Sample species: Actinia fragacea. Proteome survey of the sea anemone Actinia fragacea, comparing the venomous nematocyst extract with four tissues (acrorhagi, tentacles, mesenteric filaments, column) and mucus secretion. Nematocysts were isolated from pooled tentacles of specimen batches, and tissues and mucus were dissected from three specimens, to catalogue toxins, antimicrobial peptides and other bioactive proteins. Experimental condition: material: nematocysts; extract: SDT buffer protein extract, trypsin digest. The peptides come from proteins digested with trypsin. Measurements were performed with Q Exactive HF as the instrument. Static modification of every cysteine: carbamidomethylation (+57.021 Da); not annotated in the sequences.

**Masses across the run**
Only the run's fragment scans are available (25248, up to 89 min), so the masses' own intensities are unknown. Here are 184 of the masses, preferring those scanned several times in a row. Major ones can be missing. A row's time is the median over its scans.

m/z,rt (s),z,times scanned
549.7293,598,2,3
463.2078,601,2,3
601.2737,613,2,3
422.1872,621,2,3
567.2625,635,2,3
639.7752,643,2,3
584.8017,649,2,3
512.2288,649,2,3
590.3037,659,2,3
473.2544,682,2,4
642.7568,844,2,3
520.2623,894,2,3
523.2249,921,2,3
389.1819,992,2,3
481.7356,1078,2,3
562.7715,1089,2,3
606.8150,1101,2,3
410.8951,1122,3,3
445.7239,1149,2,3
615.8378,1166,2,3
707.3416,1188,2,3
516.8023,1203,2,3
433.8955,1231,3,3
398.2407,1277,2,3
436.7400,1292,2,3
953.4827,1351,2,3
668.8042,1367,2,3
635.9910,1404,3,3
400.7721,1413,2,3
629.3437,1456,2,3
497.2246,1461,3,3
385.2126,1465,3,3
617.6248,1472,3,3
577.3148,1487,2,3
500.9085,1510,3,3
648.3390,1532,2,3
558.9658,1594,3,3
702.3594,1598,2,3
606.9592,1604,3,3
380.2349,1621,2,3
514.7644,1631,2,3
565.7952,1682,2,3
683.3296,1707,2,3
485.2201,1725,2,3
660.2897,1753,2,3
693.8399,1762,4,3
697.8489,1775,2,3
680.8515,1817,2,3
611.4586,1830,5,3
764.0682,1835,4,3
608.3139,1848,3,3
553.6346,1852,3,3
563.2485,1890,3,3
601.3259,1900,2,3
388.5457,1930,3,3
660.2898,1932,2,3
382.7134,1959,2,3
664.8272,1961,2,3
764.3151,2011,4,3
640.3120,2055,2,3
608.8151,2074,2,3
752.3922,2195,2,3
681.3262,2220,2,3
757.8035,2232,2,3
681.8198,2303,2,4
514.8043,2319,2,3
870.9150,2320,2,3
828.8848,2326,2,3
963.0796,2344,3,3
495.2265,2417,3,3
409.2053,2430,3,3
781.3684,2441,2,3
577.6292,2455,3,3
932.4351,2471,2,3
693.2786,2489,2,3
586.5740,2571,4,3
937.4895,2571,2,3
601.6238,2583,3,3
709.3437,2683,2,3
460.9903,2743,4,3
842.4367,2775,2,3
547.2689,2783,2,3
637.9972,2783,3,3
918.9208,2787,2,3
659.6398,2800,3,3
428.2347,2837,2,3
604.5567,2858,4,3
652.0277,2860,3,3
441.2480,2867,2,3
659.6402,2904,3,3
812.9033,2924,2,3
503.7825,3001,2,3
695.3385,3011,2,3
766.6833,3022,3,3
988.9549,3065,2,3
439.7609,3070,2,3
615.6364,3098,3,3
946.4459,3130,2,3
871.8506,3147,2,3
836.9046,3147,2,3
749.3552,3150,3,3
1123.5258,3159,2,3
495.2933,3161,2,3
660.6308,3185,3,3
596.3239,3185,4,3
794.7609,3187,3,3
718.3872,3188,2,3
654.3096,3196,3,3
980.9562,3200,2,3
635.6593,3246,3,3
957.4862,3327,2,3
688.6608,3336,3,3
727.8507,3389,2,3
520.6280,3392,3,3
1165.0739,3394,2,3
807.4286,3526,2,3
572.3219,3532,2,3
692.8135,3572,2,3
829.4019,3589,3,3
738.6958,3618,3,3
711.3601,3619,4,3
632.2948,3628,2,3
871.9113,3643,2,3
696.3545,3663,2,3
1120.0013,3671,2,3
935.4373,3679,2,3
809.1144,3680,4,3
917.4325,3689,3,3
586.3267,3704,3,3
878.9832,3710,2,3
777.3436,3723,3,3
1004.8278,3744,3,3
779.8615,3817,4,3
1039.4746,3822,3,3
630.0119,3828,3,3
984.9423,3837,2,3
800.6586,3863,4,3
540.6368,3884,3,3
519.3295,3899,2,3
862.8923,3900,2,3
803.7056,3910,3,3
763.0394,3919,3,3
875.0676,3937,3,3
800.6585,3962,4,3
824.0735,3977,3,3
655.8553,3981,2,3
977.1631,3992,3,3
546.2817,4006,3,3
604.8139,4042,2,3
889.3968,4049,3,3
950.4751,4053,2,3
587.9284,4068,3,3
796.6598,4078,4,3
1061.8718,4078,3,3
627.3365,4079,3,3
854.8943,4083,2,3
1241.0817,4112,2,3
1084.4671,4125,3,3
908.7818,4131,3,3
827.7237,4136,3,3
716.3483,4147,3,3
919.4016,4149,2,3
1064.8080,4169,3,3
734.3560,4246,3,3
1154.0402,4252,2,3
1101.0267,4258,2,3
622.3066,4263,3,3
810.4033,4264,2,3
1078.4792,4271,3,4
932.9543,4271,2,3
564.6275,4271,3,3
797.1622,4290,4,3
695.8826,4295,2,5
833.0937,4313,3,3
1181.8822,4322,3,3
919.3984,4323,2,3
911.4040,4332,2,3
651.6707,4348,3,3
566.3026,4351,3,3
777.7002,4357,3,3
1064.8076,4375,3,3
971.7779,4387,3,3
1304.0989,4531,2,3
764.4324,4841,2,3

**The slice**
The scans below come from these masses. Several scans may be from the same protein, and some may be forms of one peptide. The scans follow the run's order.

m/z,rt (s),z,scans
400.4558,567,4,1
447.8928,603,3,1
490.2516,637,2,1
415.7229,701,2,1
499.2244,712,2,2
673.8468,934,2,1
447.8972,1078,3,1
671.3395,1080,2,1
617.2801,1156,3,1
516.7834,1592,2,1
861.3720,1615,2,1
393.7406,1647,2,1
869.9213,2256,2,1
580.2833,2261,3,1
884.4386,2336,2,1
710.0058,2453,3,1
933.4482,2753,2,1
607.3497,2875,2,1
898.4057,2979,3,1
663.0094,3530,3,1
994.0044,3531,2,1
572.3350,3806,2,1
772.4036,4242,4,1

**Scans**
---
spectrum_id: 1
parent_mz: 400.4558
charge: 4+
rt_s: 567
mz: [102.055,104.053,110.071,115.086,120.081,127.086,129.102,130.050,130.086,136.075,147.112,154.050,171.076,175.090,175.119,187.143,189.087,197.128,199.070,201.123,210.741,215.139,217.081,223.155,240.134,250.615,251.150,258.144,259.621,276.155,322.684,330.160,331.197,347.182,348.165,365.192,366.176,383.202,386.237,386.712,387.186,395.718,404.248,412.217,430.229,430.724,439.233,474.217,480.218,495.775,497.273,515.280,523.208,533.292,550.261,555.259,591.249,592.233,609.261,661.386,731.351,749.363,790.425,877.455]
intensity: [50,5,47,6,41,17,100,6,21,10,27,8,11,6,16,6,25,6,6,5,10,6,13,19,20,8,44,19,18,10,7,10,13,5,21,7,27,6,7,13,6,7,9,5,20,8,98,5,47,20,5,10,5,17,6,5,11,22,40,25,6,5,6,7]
ID: HLDNELSEKEKEK, very high, 99%
Assignments:
102.055  Imm-E
110.071  Imm-H
129.102  y(1)-H2O
130.086  y(1)-NH3
147.112  y(1)
189.087  int(SE-CO)
199.070  int(SE-H2O)
201.123  int(LS)
217.081  int(SE)
223.155  a(2)
251.150  b(2)
258.144  y(2)-H2O
276.155  y(2)
322.684  y(5)-NH3(2+)
331.197  y(5)(2+)
348.165  b(3)-H2O
366.176  b(3)
386.237  y(3)-H2O
386.712  y(6)-H2O(2+)
387.186  int(EKE)
395.718  y(6)(2+)
404.248  y(3)
430.229  y(7)-H2O(2+)
430.724  y(7)-NH3(2+)
439.233  y(7)(2+)
474.217  int(SEKE)
480.218  b(4)
495.775  y(8)(2+)
515.280  y(4)-H2O
533.292  y(4)
591.249  b(5)-H2O
592.233  b(5)-NH3
609.261  b(5)
661.386  y(5)
790.425  y(6)
877.455  y(7)

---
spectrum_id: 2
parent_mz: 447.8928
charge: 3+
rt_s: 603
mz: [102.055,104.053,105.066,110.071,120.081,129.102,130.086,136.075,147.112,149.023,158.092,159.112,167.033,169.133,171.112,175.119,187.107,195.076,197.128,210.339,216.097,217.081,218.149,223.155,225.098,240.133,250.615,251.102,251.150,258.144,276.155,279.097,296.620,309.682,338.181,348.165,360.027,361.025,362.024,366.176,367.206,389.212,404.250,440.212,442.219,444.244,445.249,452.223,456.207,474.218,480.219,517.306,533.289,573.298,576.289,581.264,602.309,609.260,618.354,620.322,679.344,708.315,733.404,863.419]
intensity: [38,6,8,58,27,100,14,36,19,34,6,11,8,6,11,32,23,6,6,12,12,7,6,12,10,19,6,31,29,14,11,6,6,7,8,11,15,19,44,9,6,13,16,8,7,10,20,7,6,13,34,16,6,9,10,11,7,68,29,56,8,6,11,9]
Compared with scan 1, this peptide measures about 257.14 Da lighter. The peaks in common include scan 1's b(2), b(3), b(4), b(5), y(1), y(2), y(3) and y(4). Moved by the same mass, divided by the ion's charge: that scan's y(7) to 620.322 (y(5) here), y(8)(2+) to 367.206 (y(6)(2+) here).
ID: HLDNELSEKEK, very high, 99%
Assignments:
102.055  Imm-E
110.071  Imm-H
129.102  y(1)-H2O
130.086  y(1)-NH3
147.112  y(1)
223.155  a(2)
251.150  b(2)
258.144  y(2)-H2O
276.155  y(2)
296.620  b(5)-NH3(2+)
338.181  a(3)
348.165  b(3)-H2O
366.176  b(3)
367.206  y(6)(2+)
404.250  y(3)
442.219  prec-NH3(3+)
452.223  a(4)
474.218  int(SEKE)
480.219  b(4)
533.289  y(4)
581.264  a(5)
602.309  y(5)-H2O
609.260  b(5)
620.322  y(5)
733.404  y(6)

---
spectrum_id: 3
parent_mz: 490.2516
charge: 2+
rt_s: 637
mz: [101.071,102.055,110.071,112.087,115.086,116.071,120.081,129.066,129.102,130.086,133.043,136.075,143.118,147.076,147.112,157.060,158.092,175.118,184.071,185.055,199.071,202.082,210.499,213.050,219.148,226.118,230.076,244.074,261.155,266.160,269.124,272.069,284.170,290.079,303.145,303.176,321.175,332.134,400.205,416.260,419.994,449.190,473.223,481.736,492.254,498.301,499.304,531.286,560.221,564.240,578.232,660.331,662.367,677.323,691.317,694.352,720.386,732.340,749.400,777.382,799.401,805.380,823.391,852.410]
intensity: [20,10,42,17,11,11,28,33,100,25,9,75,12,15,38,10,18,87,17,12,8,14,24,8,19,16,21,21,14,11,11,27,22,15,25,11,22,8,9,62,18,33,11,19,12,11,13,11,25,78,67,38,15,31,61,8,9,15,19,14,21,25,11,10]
ID: YREDLQR, very high, 99%
Assignments:
101.071  Imm-Q
102.055  Imm-E
112.087  Imm-R-NH3
136.075  Imm-Y
158.092  y(1)-NH3
175.118  y(1)
303.145  b(2)-NH3
303.176  y(2)
400.205  y(6)-NH3(2+)
416.260  y(3)
481.736  prec-NH3(2+)
531.286  y(4)
564.240  b(4)
660.331  y(5)
677.323  b(5)
777.382  a(6)
799.401  y(6)-NH3
805.380  b(6)

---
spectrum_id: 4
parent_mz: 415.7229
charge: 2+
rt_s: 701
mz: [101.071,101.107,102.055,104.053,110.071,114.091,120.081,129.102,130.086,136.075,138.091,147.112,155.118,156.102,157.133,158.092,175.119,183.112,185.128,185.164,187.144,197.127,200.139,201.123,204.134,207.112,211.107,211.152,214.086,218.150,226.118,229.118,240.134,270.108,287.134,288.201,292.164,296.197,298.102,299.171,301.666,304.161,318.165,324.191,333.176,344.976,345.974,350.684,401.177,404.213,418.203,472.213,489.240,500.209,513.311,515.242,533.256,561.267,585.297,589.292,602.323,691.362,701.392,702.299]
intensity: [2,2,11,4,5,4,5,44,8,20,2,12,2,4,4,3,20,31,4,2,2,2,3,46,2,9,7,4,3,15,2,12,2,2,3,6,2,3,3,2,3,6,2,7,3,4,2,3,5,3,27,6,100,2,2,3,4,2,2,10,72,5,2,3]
ID: EVIANER, very high, 99%
Assignments:
102.055  a(1)
157.133  int(IA-CO)
158.092  y(1)-NH3
175.119  y(1)
185.128  int(IA)
201.123  a(2)
211.107  b(2)-H2O
229.118  b(2)
287.134  y(2)-NH3
299.171  int(IAN)
301.666  y(5)(2+)
304.161  y(2)
324.191  b(3)-H2O
401.177  y(3)-NH3
418.203  y(3)
472.213  y(4)-NH3
489.240  y(4)
585.297  y(5)-NH3
602.323  y(5)
701.392  y(6)

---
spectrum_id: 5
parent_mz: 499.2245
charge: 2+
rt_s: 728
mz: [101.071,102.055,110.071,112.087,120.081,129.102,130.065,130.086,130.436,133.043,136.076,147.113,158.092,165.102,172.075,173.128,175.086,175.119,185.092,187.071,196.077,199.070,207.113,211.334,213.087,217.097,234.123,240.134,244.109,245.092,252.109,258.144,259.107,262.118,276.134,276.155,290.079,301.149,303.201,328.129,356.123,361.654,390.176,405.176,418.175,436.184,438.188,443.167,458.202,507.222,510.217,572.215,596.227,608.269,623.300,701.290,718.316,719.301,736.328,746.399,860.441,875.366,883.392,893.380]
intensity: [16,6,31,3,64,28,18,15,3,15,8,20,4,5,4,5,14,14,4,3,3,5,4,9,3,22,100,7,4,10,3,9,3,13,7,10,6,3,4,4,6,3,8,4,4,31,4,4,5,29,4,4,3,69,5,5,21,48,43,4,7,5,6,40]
ID: NFQTACEK, very high, 99%
Assignments:
101.071  Imm-Q
102.055  Imm-E
120.081  Imm-F
129.102  y(1)-H2O
130.086  y(1)-NH3
133.043  Imm-C(cam)
147.113  y(1)
234.123  a(2)
244.109  b(2)-H2O
245.092  b(2)-NH3
258.144  y(2)-H2O
262.118  b(2)
276.134  int(FQ)
276.155  y(2)
290.079  int(CE)
301.149  int(QTA)
390.176  b(3)
418.175  y(3)-H2O
436.184  y(3)
507.222  y(4)
608.269  y(5)
718.316  y(6)-H2O
719.301  y(6)-NH3
736.328  y(6)
883.392  y(7)

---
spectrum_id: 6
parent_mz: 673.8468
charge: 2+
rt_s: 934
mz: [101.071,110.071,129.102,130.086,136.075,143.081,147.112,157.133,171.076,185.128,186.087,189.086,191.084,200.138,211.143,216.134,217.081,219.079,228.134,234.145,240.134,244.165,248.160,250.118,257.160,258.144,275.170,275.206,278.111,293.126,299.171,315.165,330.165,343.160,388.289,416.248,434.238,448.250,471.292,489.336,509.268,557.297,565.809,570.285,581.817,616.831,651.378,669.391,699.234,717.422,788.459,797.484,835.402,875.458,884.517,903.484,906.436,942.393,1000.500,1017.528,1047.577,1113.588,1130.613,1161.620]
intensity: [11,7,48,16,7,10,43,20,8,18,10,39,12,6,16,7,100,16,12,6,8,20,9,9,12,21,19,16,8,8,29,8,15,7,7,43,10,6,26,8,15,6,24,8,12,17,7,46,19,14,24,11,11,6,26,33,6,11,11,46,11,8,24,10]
ID: SELNDANNTLKK, very high, 99%
Assignments:
129.102  y(1)-H2O
130.086  y(1)-NH3
147.112  y(1)
186.087  int(AN)
189.086  a(2)
200.138  int(LN-CO)
217.081  b(2)
228.134  int(LN)
275.206  y(2)
330.165  b(3)
343.160  int(LND)
388.289  y(3)
489.336  y(4)
509.268  y(9)(2+)
557.297  y(10)-NH3(2+)
565.809  y(10)(2+)
717.422  y(6)
788.459  y(7)
903.484  y(8)
1000.500  y(9)-NH3
1017.528  y(9)
1113.588  y(10)-NH3
1130.613  y(10)

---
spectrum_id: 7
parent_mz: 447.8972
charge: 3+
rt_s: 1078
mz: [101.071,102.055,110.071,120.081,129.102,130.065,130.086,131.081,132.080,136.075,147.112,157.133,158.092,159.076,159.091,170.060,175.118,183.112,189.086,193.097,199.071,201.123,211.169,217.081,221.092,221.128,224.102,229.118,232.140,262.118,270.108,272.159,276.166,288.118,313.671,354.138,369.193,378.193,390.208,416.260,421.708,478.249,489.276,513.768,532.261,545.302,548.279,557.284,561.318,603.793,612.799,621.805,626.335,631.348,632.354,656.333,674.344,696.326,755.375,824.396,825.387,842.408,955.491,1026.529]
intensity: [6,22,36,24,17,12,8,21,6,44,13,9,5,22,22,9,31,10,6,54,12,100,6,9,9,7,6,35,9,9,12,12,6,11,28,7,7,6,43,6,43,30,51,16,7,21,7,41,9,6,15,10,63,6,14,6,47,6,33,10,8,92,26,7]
ID: VESALSEHVNTR, very high, 99%
Assignments:
102.055  Imm-E
110.071  Imm-H
131.081  int(SA-CO)
158.092  y(1)-NH3
159.076  int(SA)
175.118  y(1)
189.086  int(ES-CO)
199.071  int(ES-H2O)
201.123  a(2)
217.081  int(ES)
229.118  b(2)
270.108  int(ESA-H2O)
272.159  int(SAL)
276.166  y(2)
288.118  int(ESA)
313.671  y(5)(2+)
354.138  int(SEH)
378.193  y(6)(2+)
390.208  y(3)
421.708  y(7)(2+)
478.249  y(8)(2+)
489.276  y(4)
513.768  y(9)(2+)
548.279  y(10)-H2O(2+)
557.284  y(10)(2+)
612.799  y(11)-H2O(2+)
621.805  y(11)(2+)
626.335  y(5)
755.375  y(6)
824.396  y(7)-H2O
825.387  y(7)-NH3
842.408  y(7)
955.491  y(8)
1026.529  y(9)

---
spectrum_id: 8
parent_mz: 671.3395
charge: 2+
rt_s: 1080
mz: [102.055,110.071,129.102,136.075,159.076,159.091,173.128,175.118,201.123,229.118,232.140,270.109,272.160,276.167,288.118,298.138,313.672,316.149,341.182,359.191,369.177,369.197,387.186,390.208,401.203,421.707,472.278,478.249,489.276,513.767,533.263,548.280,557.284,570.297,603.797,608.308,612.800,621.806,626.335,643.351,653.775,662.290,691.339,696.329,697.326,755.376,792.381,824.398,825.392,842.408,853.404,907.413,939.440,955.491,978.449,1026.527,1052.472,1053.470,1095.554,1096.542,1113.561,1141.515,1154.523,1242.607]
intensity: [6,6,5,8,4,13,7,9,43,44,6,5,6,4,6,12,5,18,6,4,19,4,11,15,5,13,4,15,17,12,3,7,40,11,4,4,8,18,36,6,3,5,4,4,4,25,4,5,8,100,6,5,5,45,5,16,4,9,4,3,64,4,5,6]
Same neutral mass as scan 7, at another charge and at about the same time. Recurring here: scan 7's y(7), y(7)(2+), y(8), y(8)(2+), y(9), y(9)(2+), y(10)(2+) and y(11)(2+).
ID: VESALSEHVNTR, very high, 99%
Assignments:
102.055  Imm-E
110.071  Imm-H
159.076  int(SA)
175.118  y(1)
201.123  a(2)
229.118  b(2)
270.109  int(ESA-H2O)
272.160  int(SAL)
276.167  y(2)
288.118  int(ESA)
298.138  b(3)-H2O
316.149  b(3)
359.191  a(4)
369.177  b(4)-H2O
387.186  b(4)
390.208  y(3)
401.203  int(ESAL)
421.707  y(7)(2+)
478.249  y(8)(2+)
489.276  y(4)
513.767  y(9)(2+)
548.280  y(10)-H2O(2+)
557.284  y(10)(2+)
612.800  y(11)-H2O(2+)
621.806  y(11)(2+)
626.335  y(5)
755.376  y(6)
824.398  y(7)-H2O
842.408  y(7)
853.404  b(8)
955.491  y(8)
1026.527  y(9)
1095.554  y(10)-H2O
1096.542  y(10)-NH3
1113.561  y(10)
1242.607  y(11)

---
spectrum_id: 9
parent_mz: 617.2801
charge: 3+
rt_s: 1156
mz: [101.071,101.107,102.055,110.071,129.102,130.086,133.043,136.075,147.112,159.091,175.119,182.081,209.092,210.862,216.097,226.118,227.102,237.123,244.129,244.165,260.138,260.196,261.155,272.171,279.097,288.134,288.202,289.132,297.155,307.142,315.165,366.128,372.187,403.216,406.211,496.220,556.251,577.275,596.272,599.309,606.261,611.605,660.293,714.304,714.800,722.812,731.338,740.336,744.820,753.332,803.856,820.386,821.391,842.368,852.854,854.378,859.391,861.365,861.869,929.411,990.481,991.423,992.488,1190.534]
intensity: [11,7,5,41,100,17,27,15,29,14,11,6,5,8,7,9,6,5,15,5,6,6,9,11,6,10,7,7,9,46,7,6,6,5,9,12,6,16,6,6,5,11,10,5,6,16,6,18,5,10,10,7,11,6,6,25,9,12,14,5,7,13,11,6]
ID: KDTWEAQHNYGNVCK, very high, 99%
Assignments:
101.071  Imm-Q
101.107  a(1)
102.055  Imm-E
110.071  Imm-H
129.102  y(1)-H2O
130.086  y(1)-NH3
133.043  Imm-C(cam)
136.075  Imm-Y
147.112  y(1)
159.091  Imm-W
226.118  b(2)-H2O
227.102  b(2)-NH3
244.129  b(2)
260.138  int(TW-CO)
288.134  int(TW)
289.132  y(2)-H2O
307.142  y(2)
406.211  y(3)
496.220  y(8)(2+)
577.275  y(5)
611.605  prec-NH3(3+)
660.293  b(5)
714.304  b(6)-NH3
722.812  b(12)(2+)
731.338  b(6)
740.336  y(6)
744.820  y(12)-NH3(2+)
753.332  y(12)(2+)
803.856  y(13)(2+)
842.368  b(7)-NH3
852.854  y(14)-NH3(2+)
854.378  y(7)
859.391  b(7)
861.365  y(14)(2+)
861.869  y(14)(2+) iso1
1190.534  y(10)

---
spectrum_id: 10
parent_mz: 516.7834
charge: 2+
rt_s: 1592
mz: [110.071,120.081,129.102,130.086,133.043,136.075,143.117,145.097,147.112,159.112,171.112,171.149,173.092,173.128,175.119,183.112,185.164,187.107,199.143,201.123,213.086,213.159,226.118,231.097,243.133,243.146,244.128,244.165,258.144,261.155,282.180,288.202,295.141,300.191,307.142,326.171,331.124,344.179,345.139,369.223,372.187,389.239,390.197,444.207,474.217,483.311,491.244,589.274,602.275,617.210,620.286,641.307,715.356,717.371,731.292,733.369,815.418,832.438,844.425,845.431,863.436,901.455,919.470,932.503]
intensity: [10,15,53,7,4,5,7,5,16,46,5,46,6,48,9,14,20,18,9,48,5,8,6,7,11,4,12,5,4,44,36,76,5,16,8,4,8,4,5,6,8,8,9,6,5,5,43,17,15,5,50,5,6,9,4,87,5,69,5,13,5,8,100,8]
ID: ISVLETENK, very high, 99%
Assignments:
129.102  y(1)-H2O
130.086  y(1)-NH3
147.112  y(1)
159.112  int(SV-CO)
173.128  a(2)
183.112  b(2)-H2O
185.164  int(VL-CO)
187.107  int(SV)
201.123  b(2)
213.086  int(ET-H2O)
213.159  int(VL)
231.097  int(ET)
243.133  int(LE)
243.146  y(2)-H2O
244.128  y(2)-NH3
261.155  y(2)
282.180  b(3)-H2O
300.191  b(3)
326.171  int(LET-H2O)
344.179  int(LET)
345.139  int(TEN)
372.187  y(3)-H2O
390.197  y(3)
474.217  y(4)-NH3
491.244  y(4)
602.275  y(5)-H2O
620.286  y(5)
715.356  y(6)-H2O
733.369  y(6)
815.418  y(7)-NH3
832.438  y(7)
901.455  y(8)-H2O
919.470  y(8)

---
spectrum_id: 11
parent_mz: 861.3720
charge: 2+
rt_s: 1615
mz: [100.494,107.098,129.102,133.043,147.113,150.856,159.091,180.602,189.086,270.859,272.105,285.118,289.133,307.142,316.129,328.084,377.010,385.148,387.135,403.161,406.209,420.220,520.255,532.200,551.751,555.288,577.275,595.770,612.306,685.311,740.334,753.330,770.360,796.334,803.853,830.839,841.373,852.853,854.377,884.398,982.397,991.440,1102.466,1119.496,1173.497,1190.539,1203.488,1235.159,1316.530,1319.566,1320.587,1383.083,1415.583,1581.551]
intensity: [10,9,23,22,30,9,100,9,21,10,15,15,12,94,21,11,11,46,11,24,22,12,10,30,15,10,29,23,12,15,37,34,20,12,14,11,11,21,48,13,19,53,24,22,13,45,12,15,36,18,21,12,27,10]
Compared with scan 9, this peptide measures about 128.09 Da lighter. The peaks in common include that scan's y(2), y(3), y(5), y(6), y(7), y(10), y(12)(2+) and y(13)(2+). Moved by the same mass: scan 9's b(5) to 532.200 (b(4) here).
ID: DTWEAQHNYGNVCK, very high, 99%
Assignments:
129.102  y(1)-H2O
133.043  Imm-C(cam)
147.113  y(1)
159.091  Imm-W
189.086  a(2)
289.133  y(2)-H2O
307.142  y(2)
316.129  int(WE)
385.148  b(3)-H2O
403.161  b(3)
406.209  y(3)
520.255  y(4)
532.200  b(4)
577.275  y(5)
595.770  y(10)(2+)
740.334  y(6)
753.330  y(12)(2+)
803.853  y(13)(2+)
852.853  prec-NH3(2+)
854.377  y(7)
982.397  b(8)
991.440  y(8)
1102.466  y(9)-NH3
1119.496  y(9)
1173.497  y(10)-NH3
1190.539  y(10)
1316.530  b(11)
1319.566  y(11)
1415.583  b(12)

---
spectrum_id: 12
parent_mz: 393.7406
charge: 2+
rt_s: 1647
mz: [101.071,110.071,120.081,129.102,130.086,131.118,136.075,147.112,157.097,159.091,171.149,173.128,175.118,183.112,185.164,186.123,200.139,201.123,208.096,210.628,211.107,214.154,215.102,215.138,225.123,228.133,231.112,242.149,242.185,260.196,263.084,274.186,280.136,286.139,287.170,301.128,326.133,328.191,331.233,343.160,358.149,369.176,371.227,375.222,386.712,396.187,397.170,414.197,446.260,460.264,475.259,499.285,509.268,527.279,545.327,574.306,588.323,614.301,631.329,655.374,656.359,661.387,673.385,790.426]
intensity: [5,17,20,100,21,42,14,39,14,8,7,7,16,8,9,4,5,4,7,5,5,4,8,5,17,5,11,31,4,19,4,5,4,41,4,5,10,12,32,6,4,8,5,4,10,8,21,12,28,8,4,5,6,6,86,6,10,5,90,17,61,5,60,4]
ID: IQVDALK, very high, 99%
Assignments:
101.071  Imm-Q
129.102  y(1)-H2O
130.086  y(1)-NH3
147.112  y(1)
200.139  int(QV-CO)
214.154  a(2)
215.102  int(VD)
225.123  b(2)-NH3
228.133  int(QV)
242.149  b(2)
242.185  y(2)-H2O
260.196  y(2)
286.139  int(VDA)
328.191  y(6)-H2O(2+)
331.233  y(3)
343.160  int(QVD)
414.197  int(QVDA)
446.260  y(4)
499.285  a(5)
509.268  b(5)-H2O
527.279  b(5)
545.327  y(5)
655.374  y(6)-H2O
656.359  y(6)-NH3
673.385  y(6)

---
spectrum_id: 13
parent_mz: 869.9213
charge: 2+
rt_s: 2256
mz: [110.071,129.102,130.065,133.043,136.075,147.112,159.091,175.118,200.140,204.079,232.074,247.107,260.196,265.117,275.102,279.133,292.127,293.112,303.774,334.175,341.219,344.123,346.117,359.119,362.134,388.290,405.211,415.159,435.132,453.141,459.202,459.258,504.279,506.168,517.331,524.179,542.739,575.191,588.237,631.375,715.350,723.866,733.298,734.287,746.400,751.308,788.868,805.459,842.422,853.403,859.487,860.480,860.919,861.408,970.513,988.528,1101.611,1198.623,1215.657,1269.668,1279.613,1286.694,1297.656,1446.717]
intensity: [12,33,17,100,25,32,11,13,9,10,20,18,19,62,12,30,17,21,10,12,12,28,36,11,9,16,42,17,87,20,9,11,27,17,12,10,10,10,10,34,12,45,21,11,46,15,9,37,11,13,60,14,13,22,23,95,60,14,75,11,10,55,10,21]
ID: EYCANLEIDNEKLK, very high, 99%
Assignments:
129.102  y(1)-H2O
133.043  Imm-C(cam)
136.075  Imm-Y
147.112  y(1)
204.079  int(CA-CO)
232.074  int(CA)
260.196  y(2)
265.117  a(2)
275.102  b(2)-H2O
293.112  b(2)
346.117  int(CAN)
359.119  int(DNE)
388.290  y(3)
435.132  b(3)-H2O
453.141  b(3)
459.202  int(CANL)
506.168  b(4)-H2O
517.331  y(4)
524.179  b(4)
631.375  y(5)
715.350  y(12)-NH3(2+)
723.866  y(12)(2+)
733.298  b(6)-H2O
734.287  b(6)-NH3
746.400  y(6)
751.308  b(6)
859.487  y(7)
860.919  prec-H2O(2+)
861.408  prec-NH3(2+)
970.513  y(8)-H2O
988.528  y(8)
1101.611  y(9)
1198.623  y(10)-NH3
1215.657  y(10)
1269.668  y(11)-NH3
1286.694  y(11)
1446.717  y(12)

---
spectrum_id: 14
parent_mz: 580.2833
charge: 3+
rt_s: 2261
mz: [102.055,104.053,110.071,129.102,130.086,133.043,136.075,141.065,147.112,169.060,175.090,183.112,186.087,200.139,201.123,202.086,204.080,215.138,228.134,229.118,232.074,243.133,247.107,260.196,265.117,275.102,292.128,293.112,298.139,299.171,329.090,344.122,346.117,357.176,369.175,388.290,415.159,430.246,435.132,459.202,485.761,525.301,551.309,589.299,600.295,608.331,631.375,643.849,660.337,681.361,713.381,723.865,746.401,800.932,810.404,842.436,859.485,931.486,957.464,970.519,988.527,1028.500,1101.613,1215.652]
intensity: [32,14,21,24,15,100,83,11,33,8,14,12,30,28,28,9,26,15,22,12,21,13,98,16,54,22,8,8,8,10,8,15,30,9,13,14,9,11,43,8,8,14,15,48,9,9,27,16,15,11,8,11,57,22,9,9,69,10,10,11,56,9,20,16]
Same neutral mass as scan 13, at another charge and at about the same time. The peaks in common include that scan's y(3), y(5), y(6), y(7), y(8), y(9), y(10) and y(12)(2+).
ID: EYCANLEIDNEKLK, very high, 99%
Assignments:
102.055  a(1)
129.102  y(1)-H2O
130.086  y(1)-NH3
133.043  Imm-C(cam)
136.075  Imm-Y
147.112  y(1)
186.087  int(AN)
200.139  int(NL-CO)
201.123  int(ID-CO)
204.080  int(CA-CO)
215.138  int(LE-CO)
228.134  int(NL)
229.118  int(ID)
232.074  int(CA)
243.133  int(LE)
260.196  y(2)
265.117  a(2)
275.102  b(2)-H2O
293.112  b(2)
299.171  int(ANL)
346.117  int(CAN)
357.176  int(NLE)
388.290  y(3)
430.246  y(7)(2+)
435.132  b(3)-H2O
459.202  int(CANL)
485.761  y(8)-H2O(2+)
551.309  y(9)(2+)
608.331  y(10)(2+)
631.375  y(5)
643.849  y(11)(2+)
723.865  y(12)(2+)
746.401  y(6)
859.485  y(7)
970.519  y(8)-H2O
988.527  y(8)
1101.613  y(9)
1215.652  y(10)

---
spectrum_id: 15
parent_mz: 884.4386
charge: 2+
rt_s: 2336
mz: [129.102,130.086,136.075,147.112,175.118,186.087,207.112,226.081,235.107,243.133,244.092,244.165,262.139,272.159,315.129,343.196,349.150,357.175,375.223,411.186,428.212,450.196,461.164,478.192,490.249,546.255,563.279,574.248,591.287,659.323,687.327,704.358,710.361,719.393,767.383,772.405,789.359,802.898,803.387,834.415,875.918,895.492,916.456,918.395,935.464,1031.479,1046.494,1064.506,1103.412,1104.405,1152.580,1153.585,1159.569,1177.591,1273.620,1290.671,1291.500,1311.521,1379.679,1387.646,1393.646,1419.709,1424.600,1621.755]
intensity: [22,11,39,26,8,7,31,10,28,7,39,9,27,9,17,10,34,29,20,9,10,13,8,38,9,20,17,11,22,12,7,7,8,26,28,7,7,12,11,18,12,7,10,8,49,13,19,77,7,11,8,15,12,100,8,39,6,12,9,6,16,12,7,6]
ID: YANELLETDKTDLDK, very high, 99%
Assignments:
129.102  y(1)-H2O
130.086  y(1)-NH3
136.075  Imm-Y
147.112  y(1)
186.087  int(AN)
207.112  a(2)
226.081  int(NE-H2O)
235.107  b(2)
243.133  int(EL)
244.092  int(NE)
262.139  y(2)
315.129  int(ANE)
349.150  b(3)
357.175  int(NEL)
375.223  y(3)
428.212  int(ANEL)
450.196  a(4)
461.164  b(4)-NH3
478.192  b(4)
490.249  y(4)
574.248  b(5)-NH3
687.327  b(6)-NH3
704.358  b(6)
710.361  y(12)(2+)
719.393  y(6)
767.383  y(13)(2+)
802.898  y(14)(2+)
834.415  y(7)
875.918  prec-NH3(2+)
935.464  y(8)
1046.494  y(9)-H2O
1064.506  y(9)
1159.569  b(10)-H2O
1290.671  y(11)
1393.646  b(12)
1419.709  y(12)
1621.755  b(14)

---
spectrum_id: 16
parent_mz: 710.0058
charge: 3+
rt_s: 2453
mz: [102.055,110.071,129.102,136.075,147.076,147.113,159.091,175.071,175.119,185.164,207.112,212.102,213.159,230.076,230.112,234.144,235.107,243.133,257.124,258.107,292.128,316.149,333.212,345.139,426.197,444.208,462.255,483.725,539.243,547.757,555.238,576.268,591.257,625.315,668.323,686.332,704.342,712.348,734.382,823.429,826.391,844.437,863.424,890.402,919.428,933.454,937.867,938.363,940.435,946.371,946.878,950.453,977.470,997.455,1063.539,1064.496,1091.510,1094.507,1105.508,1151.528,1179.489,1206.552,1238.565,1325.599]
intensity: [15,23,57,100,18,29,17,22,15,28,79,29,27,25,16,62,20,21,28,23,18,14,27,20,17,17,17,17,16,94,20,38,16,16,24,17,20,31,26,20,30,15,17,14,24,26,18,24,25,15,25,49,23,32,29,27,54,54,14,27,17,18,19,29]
ID: SSTSVELVSSGPGNNSYEVSK, very high, 99%
Assignments:
102.055  Imm-E
129.102  y(1)-H2O
136.075  Imm-Y
147.076  a(2)
147.113  y(1)
175.071  b(2)
185.164  int(LV-CO)
212.102  int(GPG)
213.159  int(LV)
234.144  y(2)
243.133  int(EL)
258.107  b(3)-H2O
316.149  int(SVE)
333.212  y(3)
345.139  b(4)-H2O
444.208  b(5)-H2O
462.255  y(4)
539.243  y(10)-NH3(2+)
547.757  y(10)(2+)
576.268  y(11)(2+)
591.257  b(6)
625.315  y(5)
686.332  b(7)-H2O
704.342  b(7)
712.348  y(6)
826.391  y(7)
940.435  y(8)
977.470  b(10)
997.455  y(9)
1064.496  prec(2+)
1094.507  y(10)
1151.528  y(11)
1238.565  y(12)
1325.599  y(13)
Probable co-eluting peptide: GTAVNNESIDIMR, 2+, precursor 710.35. Ions: y(1) 175.119, b(3) 230.112, y(6) 734.382, y(7) 863.424, y(9) 1091.510

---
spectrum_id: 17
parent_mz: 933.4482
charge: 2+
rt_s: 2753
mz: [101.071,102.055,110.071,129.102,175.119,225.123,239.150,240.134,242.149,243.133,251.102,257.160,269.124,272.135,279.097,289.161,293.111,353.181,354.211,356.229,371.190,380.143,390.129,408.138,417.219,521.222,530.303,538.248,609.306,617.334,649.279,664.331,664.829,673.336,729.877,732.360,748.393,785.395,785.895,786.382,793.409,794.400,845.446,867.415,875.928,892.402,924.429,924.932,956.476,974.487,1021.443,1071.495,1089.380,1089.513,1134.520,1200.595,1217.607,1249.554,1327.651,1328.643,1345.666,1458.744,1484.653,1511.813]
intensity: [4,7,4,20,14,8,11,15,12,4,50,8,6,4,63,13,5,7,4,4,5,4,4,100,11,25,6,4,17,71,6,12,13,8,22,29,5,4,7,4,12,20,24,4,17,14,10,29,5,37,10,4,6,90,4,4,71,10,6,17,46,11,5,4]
ID: DYELQKDELDSLQNR, very high, 99%
Assignments:
101.071  Imm-Q
102.055  Imm-E
175.119  y(1)
225.123  int(EL-H2O)
242.149  int(LQ)
243.133  int(EL)
251.102  a(2)
257.160  int(QK)
272.135  y(2)-NH3
279.097  b(2)
289.161  y(2)
293.111  int(YE)
353.181  int(ELQ-H2O)
371.190  int(ELQ)
380.143  a(3)
390.129  b(3)-H2O
408.138  b(3)
417.219  y(3)
521.222  b(4)
530.303  y(4)
609.306  y(10)(2+)
617.334  y(5)
649.279  b(5)
664.331  y(11)-H2O(2+)
664.829  y(11)-NH3(2+)
673.336  y(11)(2+)
729.877  y(12)(2+)
732.360  y(6)
785.395  y(13)-H2O(2+)
785.895  y(13)-H2O(2+) iso1
794.400  y(13)(2+)
845.446  y(7)
867.415  y(14)-NH3(2+)
875.928  y(14)(2+)
892.402  b(7)
924.932  prec-NH3(2+)
956.476  y(8)-H2O
974.487  y(8)
1021.443  b(8)
1071.495  y(9)-H2O
1089.513  y(9)
1134.520  b(9)
1217.607  y(10)
1249.554  b(10)
1327.651  y(11)-H2O
1328.643  y(11)-NH3
1345.666  y(11)
1458.744  y(12)

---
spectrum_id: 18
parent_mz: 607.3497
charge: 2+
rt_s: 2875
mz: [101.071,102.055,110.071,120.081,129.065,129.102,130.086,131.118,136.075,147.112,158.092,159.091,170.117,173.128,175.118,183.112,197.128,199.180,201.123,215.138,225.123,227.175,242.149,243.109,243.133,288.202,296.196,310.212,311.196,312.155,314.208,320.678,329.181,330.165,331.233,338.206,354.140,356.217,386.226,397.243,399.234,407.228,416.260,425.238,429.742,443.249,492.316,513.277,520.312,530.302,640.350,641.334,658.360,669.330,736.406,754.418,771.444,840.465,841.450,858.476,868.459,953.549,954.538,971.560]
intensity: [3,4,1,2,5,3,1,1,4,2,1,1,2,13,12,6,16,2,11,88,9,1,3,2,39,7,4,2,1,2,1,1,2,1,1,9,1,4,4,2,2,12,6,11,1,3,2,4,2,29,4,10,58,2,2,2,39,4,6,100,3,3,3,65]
ID: EILSLQNQLR, very high, 99%
Assignments:
101.071  Imm-Q
102.055  a(1)
158.092  y(1)-NH3
173.128  int(LS-CO)
175.118  y(1)
183.112  int(LS-H2O)
199.180  int(IL-CO)
201.123  int(LS)
215.138  a(2)
225.123  b(2)-H2O
227.175  int(IL)
242.149  int(LQ)
243.109  int(QN)
243.133  b(2)
288.202  y(2)
296.196  int(ILS-H2O)
314.208  int(ILS)
329.181  int(SLQ)
338.206  b(3)-H2O
356.217  b(3)
386.226  y(6)(2+)
399.234  y(3)-NH3
416.260  y(3)
425.238  b(4)-H2O
429.742  y(7)(2+)
443.249  b(4)
513.277  y(4)-NH3
530.302  y(4)
641.334  y(5)-NH3
658.360  y(5)
754.418  y(6)-NH3
771.444  y(6)
840.465  y(7)-H2O
841.450  y(7)-NH3
858.476  y(7)
953.549  y(8)-H2O
954.538  y(8)-NH3
971.560  y(8)

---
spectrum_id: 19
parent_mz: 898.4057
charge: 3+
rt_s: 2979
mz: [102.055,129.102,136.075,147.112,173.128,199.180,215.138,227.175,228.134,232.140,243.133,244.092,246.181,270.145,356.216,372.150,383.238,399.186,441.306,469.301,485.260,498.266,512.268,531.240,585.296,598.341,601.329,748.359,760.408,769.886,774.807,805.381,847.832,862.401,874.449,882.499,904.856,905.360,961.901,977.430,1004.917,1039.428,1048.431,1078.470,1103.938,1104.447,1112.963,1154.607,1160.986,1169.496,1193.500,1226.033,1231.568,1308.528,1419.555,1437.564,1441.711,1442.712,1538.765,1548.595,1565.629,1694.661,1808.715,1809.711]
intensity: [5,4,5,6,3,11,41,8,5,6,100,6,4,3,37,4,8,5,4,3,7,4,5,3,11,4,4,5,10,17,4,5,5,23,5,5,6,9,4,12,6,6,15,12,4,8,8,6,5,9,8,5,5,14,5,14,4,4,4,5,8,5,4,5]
ID: IEILESSLNEQEDDTDGGYSDHVK, very high, 99%
Assignments:
102.055  Imm-E
129.102  y(1)-H2O
136.075  Imm-Y
147.112  y(1)
199.180  int(IL-CO)
215.138  a(2)
227.175  int(IL)
228.134  int(LN)
243.133  b(2)
244.092  int(NE)
246.181  y(2)
356.216  b(3)
372.150  int(NEQ)
383.238  y(3)
441.306  a(4)
469.301  b(4)
485.260  int(EILE)
498.266  y(4)
585.296  y(5)
598.341  b(5)
748.359  y(6)
774.807  y(14)-NH3(2+)
805.381  y(7)
847.832  y(15)(2+)
862.401  y(8)
904.856  y(16)(2+)
905.360  y(16)(2+) iso1
977.430  y(9)
1004.917  y(18)(2+)
1039.428  y(19)-H2O(2+)
1048.431  y(19)(2+)
1078.470  y(10)
1103.938  y(20)-H2O(2+)
1104.447  y(20)-NH3(2+)
1112.963  y(20)(2+)
1160.986  y(21)-NH3(2+)
1169.496  y(21)(2+)
1193.500  y(11)
1226.033  y(22)(2+)
1308.528  y(12)
1419.555  y(13)-H2O
1437.564  y(13)
1548.595  y(14)-NH3
1565.629  y(14)
1694.661  y(15)
1808.715  y(16)
1809.711  y(16) iso1

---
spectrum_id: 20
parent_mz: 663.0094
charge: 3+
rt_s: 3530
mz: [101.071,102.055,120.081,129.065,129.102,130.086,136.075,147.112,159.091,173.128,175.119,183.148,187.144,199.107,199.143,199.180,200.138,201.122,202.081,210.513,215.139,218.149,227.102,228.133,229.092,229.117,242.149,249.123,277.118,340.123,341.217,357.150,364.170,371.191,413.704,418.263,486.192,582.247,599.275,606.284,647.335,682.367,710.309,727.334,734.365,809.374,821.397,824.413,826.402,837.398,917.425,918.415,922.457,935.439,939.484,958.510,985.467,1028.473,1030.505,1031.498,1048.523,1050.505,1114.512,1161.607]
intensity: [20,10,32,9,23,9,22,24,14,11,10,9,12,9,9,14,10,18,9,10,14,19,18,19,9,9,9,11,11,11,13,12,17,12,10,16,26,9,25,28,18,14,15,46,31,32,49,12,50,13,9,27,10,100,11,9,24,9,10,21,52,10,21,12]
ID: NNQELQVLLNSSNDSIAK, very high, 99%
Assignments:
101.071  Imm-Q
102.055  Imm-E
129.102  y(1)-H2O
130.086  y(1)-NH3
147.112  y(1)
200.138  y(2)-H2O
201.122  y(2)-NH3
202.081  int(NS)
218.149  y(2)
228.133  int(QV)
229.092  b(2)
242.149  int(LQ)
340.123  b(3)-NH3
341.217  int(LQV)
357.150  b(3)
371.191  int(QEL)
418.263  y(4)
486.192  b(4)
582.247  b(5)-NH3
599.275  b(5)
647.335  y(6)
710.309  b(6)-NH3
727.334  b(6)
734.365  y(7)
809.374  b(7)-NH3
821.397  y(8)
826.402  b(7)
917.425  y(9)-H2O
918.415  y(9)-NH3
922.457  b(8)-NH3
935.439  y(9)
939.484  b(8)
1030.505  y(10)-H2O
1031.498  y(10)-NH3
1048.523  y(10)
1161.607  y(11)

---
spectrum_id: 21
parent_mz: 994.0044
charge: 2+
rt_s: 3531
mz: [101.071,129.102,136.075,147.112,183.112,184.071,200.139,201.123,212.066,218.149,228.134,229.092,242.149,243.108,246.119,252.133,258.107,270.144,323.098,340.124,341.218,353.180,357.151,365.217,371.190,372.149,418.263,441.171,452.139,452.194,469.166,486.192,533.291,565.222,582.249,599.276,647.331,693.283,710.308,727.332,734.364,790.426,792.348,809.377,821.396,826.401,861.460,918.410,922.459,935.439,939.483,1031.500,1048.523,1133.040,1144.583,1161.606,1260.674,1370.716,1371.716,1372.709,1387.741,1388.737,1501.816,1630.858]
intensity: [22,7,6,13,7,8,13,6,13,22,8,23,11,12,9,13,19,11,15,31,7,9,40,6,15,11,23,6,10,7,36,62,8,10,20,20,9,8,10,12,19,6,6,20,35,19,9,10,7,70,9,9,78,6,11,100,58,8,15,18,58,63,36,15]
Same neutral mass as scan 20, at another charge and at about the same time. Shared peaks include scan 20's y(2), y(4), y(6), y(7), y(8), y(9), y(10) and y(11).
ID: NNQELQVLLNSSNDSIAK, very high, 99%
Assignments:
101.071  Imm-Q
129.102  y(1)-H2O
147.112  y(1)
200.139  y(2)-H2O
201.123  y(2)-NH3
212.066  b(2)-NH3
218.149  y(2)
228.134  int(QV)
229.092  b(2)
242.149  int(LQ)
243.108  int(NQ)
258.107  int(QE)
340.124  b(3)-NH3
341.218  int(LQV)
353.180  int(QEL-H2O)
357.151  b(3)
371.190  int(QEL)
372.149  int(NQE)
418.263  y(4)
469.166  b(4)-NH3
486.192  b(4)
533.291  y(5)
582.249  b(5)-NH3
599.276  b(5)
647.331  y(6)
710.308  b(6)-NH3
727.332  b(6)
734.364  y(7)
809.377  b(7)-NH3
821.396  y(8)
826.401  b(7)
918.410  y(9)-NH3
922.459  b(8)-NH3
935.439  y(9)
939.483  b(8)
1031.500  y(10)-NH3
1048.523  y(10)
1144.583  y(11)-NH3
1161.606  y(11)
1260.674  y(12)
1370.716  y(13)-H2O
1371.716  y(13)-NH3
1372.709  y(13)-NH3 iso1
1388.737  y(13)
1501.816  y(14)
1630.858  y(15)

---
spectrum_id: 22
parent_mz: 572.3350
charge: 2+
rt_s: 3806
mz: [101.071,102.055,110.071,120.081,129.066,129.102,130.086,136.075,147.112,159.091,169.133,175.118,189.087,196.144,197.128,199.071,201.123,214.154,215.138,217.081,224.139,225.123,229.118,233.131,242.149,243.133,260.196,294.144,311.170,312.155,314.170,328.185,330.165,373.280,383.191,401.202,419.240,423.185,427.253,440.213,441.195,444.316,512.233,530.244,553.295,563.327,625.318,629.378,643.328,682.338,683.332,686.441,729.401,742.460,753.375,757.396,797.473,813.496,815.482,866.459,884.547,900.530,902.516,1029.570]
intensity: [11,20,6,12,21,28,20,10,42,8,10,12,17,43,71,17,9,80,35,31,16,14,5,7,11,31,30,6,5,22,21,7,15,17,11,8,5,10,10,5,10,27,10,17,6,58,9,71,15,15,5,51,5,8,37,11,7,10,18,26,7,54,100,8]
ID: QISELEALLK, very high, 99%
Assignments:
101.071  a(1)
102.055  Imm-E
129.102  y(1)-H2O
130.086  y(1)-NH3
147.112  y(1)
189.087  int(SE-CO)
199.071  int(SE-H2O)
201.123  int(IS)
214.154  a(2)
215.138  int(EL-CO)
217.081  int(SE)
224.139  b(2)-H2O
225.123  b(2)-NH3
242.149  b(2)
243.133  int(EL)
260.196  y(2)
311.170  b(3)-H2O
312.155  b(3)-NH3
314.170  int(LEA)
330.165  int(ISE)
373.280  y(3)
427.253  int(LEAL)
440.213  b(4)-H2O
441.195  b(4)-NH3
444.316  y(4)
553.295  b(5)-H2O
563.327  prec-H2O(2+)
682.338  b(6)-H2O
686.441  y(6)
753.375  b(7)-H2O
797.473  y(7)-H2O
815.482  y(7)
866.459  b(8)-H2O
902.516  y(8)

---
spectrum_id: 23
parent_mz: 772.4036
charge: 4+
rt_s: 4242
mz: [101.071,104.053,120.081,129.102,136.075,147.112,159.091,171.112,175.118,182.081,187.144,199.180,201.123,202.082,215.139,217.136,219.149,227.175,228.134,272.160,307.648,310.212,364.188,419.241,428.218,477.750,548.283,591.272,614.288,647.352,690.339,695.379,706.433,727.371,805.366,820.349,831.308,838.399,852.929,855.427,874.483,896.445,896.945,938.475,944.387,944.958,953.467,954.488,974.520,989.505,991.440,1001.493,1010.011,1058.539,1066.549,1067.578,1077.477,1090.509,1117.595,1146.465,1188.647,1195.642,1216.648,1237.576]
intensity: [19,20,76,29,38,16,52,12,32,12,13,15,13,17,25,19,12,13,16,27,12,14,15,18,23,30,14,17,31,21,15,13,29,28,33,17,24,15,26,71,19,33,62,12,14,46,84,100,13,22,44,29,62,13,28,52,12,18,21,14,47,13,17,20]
ID: KNNQELQVLLNSSNDSIAKDNLVEMLR as its M+1 isotope, very high, 99%
Assignments:
101.071  Imm-Q
104.053  Imm-M
175.118  y(1)
199.180  int(LL-CO)
201.123  int(SI)
202.082  int(NS)
227.175  int(LL)
228.134  int(QV)
272.160  int(SIA)
307.648  b(5)(2+)
364.188  b(6)(2+)
419.241  y(3)
428.218  b(7)(2+)
477.750  b(8)(2+)
548.283  y(4)
614.288  b(5)
647.352  y(5)
727.371  b(6)
838.399  b(7)-NH3
852.929  y(15)(2+)
855.427  b(7)
874.483  y(7)
896.445  y(16)(2+)
896.945  y(16)(2+) iso1
944.958  y(17)-NH3(2+)
953.467  y(17)(2+)
954.488  b(8)
989.505  y(8)
1001.493  y(18)-NH3(2+)
1010.011  y(18)(2+)
1066.549  y(19)(2+)
1067.578  b(9)
1117.595  y(9)

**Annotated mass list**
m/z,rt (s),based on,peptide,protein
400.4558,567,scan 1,HLDNELSEKEKEK,GRIP and coiled-coil domain-containing protein 2-like (A0A6P8IJG5)
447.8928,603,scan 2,HLDNELSEKEK,GRIP and coiled-coil domain-containing protein 2-like (A0A6P8IJG5)
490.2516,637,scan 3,YREDLQR,GRIP and coiled-coil domain-containing protein 2-like (A0A6P8IJG5)
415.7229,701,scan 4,EVIANER,GRIP and coiled-coil domain-containing protein 2-like (A0A6P8IJG5)
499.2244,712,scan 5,NFQTACEK,GRIP and coiled-coil domain-containing protein 2-like (A0A6P8IJG5)
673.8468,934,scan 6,SELNDANNTLKK,GRIP and coiled-coil domain-containing protein 2-like (A0A6P8IJG5)
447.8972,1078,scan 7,VESALSEHVNTR,GRIP and coiled-coil domain-containing protein 2-like (A0A6P8IJG5)
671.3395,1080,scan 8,VESALSEHVNTR,GRIP and coiled-coil domain-containing protein 2-like (A0A6P8IJG5)
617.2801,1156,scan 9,KDTWEAQHNYGNVCK,GRIP and coiled-coil domain-containing protein 2-like (A0A6P8IJG5)
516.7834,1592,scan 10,ISVLETENK,GRIP and coiled-coil domain-containing protein 2-like (A0A6P8IJG5)
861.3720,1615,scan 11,DTWEAQHNYGNVCK,GRIP and coiled-coil domain-containing protein 2-like (A0A6P8IJG5)
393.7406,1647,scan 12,IQVDALK,GRIP and coiled-coil domain-containing protein 2-like (A0A6P8IJG5)
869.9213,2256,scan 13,EYCANLEIDNEKLK,GRIP and coiled-coil domain-containing protein 2-like (A0A6P8IJG5)
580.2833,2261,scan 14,EYCANLEIDNEKLK,GRIP and coiled-coil domain-containing protein 2-like (A0A6P8IJG5)
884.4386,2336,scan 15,YANELLETDKTDLDK,GRIP and coiled-coil domain-containing protein 2-like (A0A6P8IJG5)
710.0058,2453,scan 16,SSTSVELVSSGPGNNSYEVSK,GRIP and coiled-coil domain-containing protein 2-like (A0A6P8IJG5)
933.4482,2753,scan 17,DYELQKDELDSLQNR,GRIP and coiled-coil domain-containing protein 2-like (A0A6P8IJG5)
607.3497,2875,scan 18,EILSLQNQLR,GRIP and coiled-coil domain-containing protein 2-like (A0A6P8IJG5)
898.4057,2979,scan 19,IEILESSLNEQEDDTDGGYSDHVK,GRIP and coiled-coil domain-containing protein 2-like (A0A6P8IJG5)
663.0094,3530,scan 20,NNQELQVLLNSSNDSIAK,GRIP and coiled-coil domain-containing protein 2-like (A0A6P8IJG5)
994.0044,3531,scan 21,NNQELQVLLNSSNDSIAK,GRIP and coiled-coil domain-containing protein 2-like (A0A6P8IJG5)
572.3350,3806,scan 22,QISELEALLK,GRIP and coiled-coil domain-containing protein 2-like (A0A6P8IJG5)
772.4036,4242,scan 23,KNNQELQVLLNSSNDSIAKDNLVEMLR as its M+1 isotope,GRIP and coiled-coil domain-containing protein 2-like (A0A6P8IJG5)

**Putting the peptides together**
- Scans 1, 2, 3, 4, 5, 6, 7, 8, 9, 10, 11, 12, 13, 14, 15, 16, 17, 18, 19, 20, 21, 22 and 23: 20 peptides of GRIP and coiled-coil domain-containing protein 2-like (LOC116301995, A0A6P8IJG5, Actinia tenebrosa). These scans cover residues 1493-1507, 1548-1574, 1590-1599, 1617-1630, 1666-1677, 1701-1721, 1729-1735, 1842-1848, 1923-1934, 2018-2041, 2045-2054, 2114-2128, 2135-2149, 2166-2172, 2271-2283 and 2297-2313 of its 2836 residues.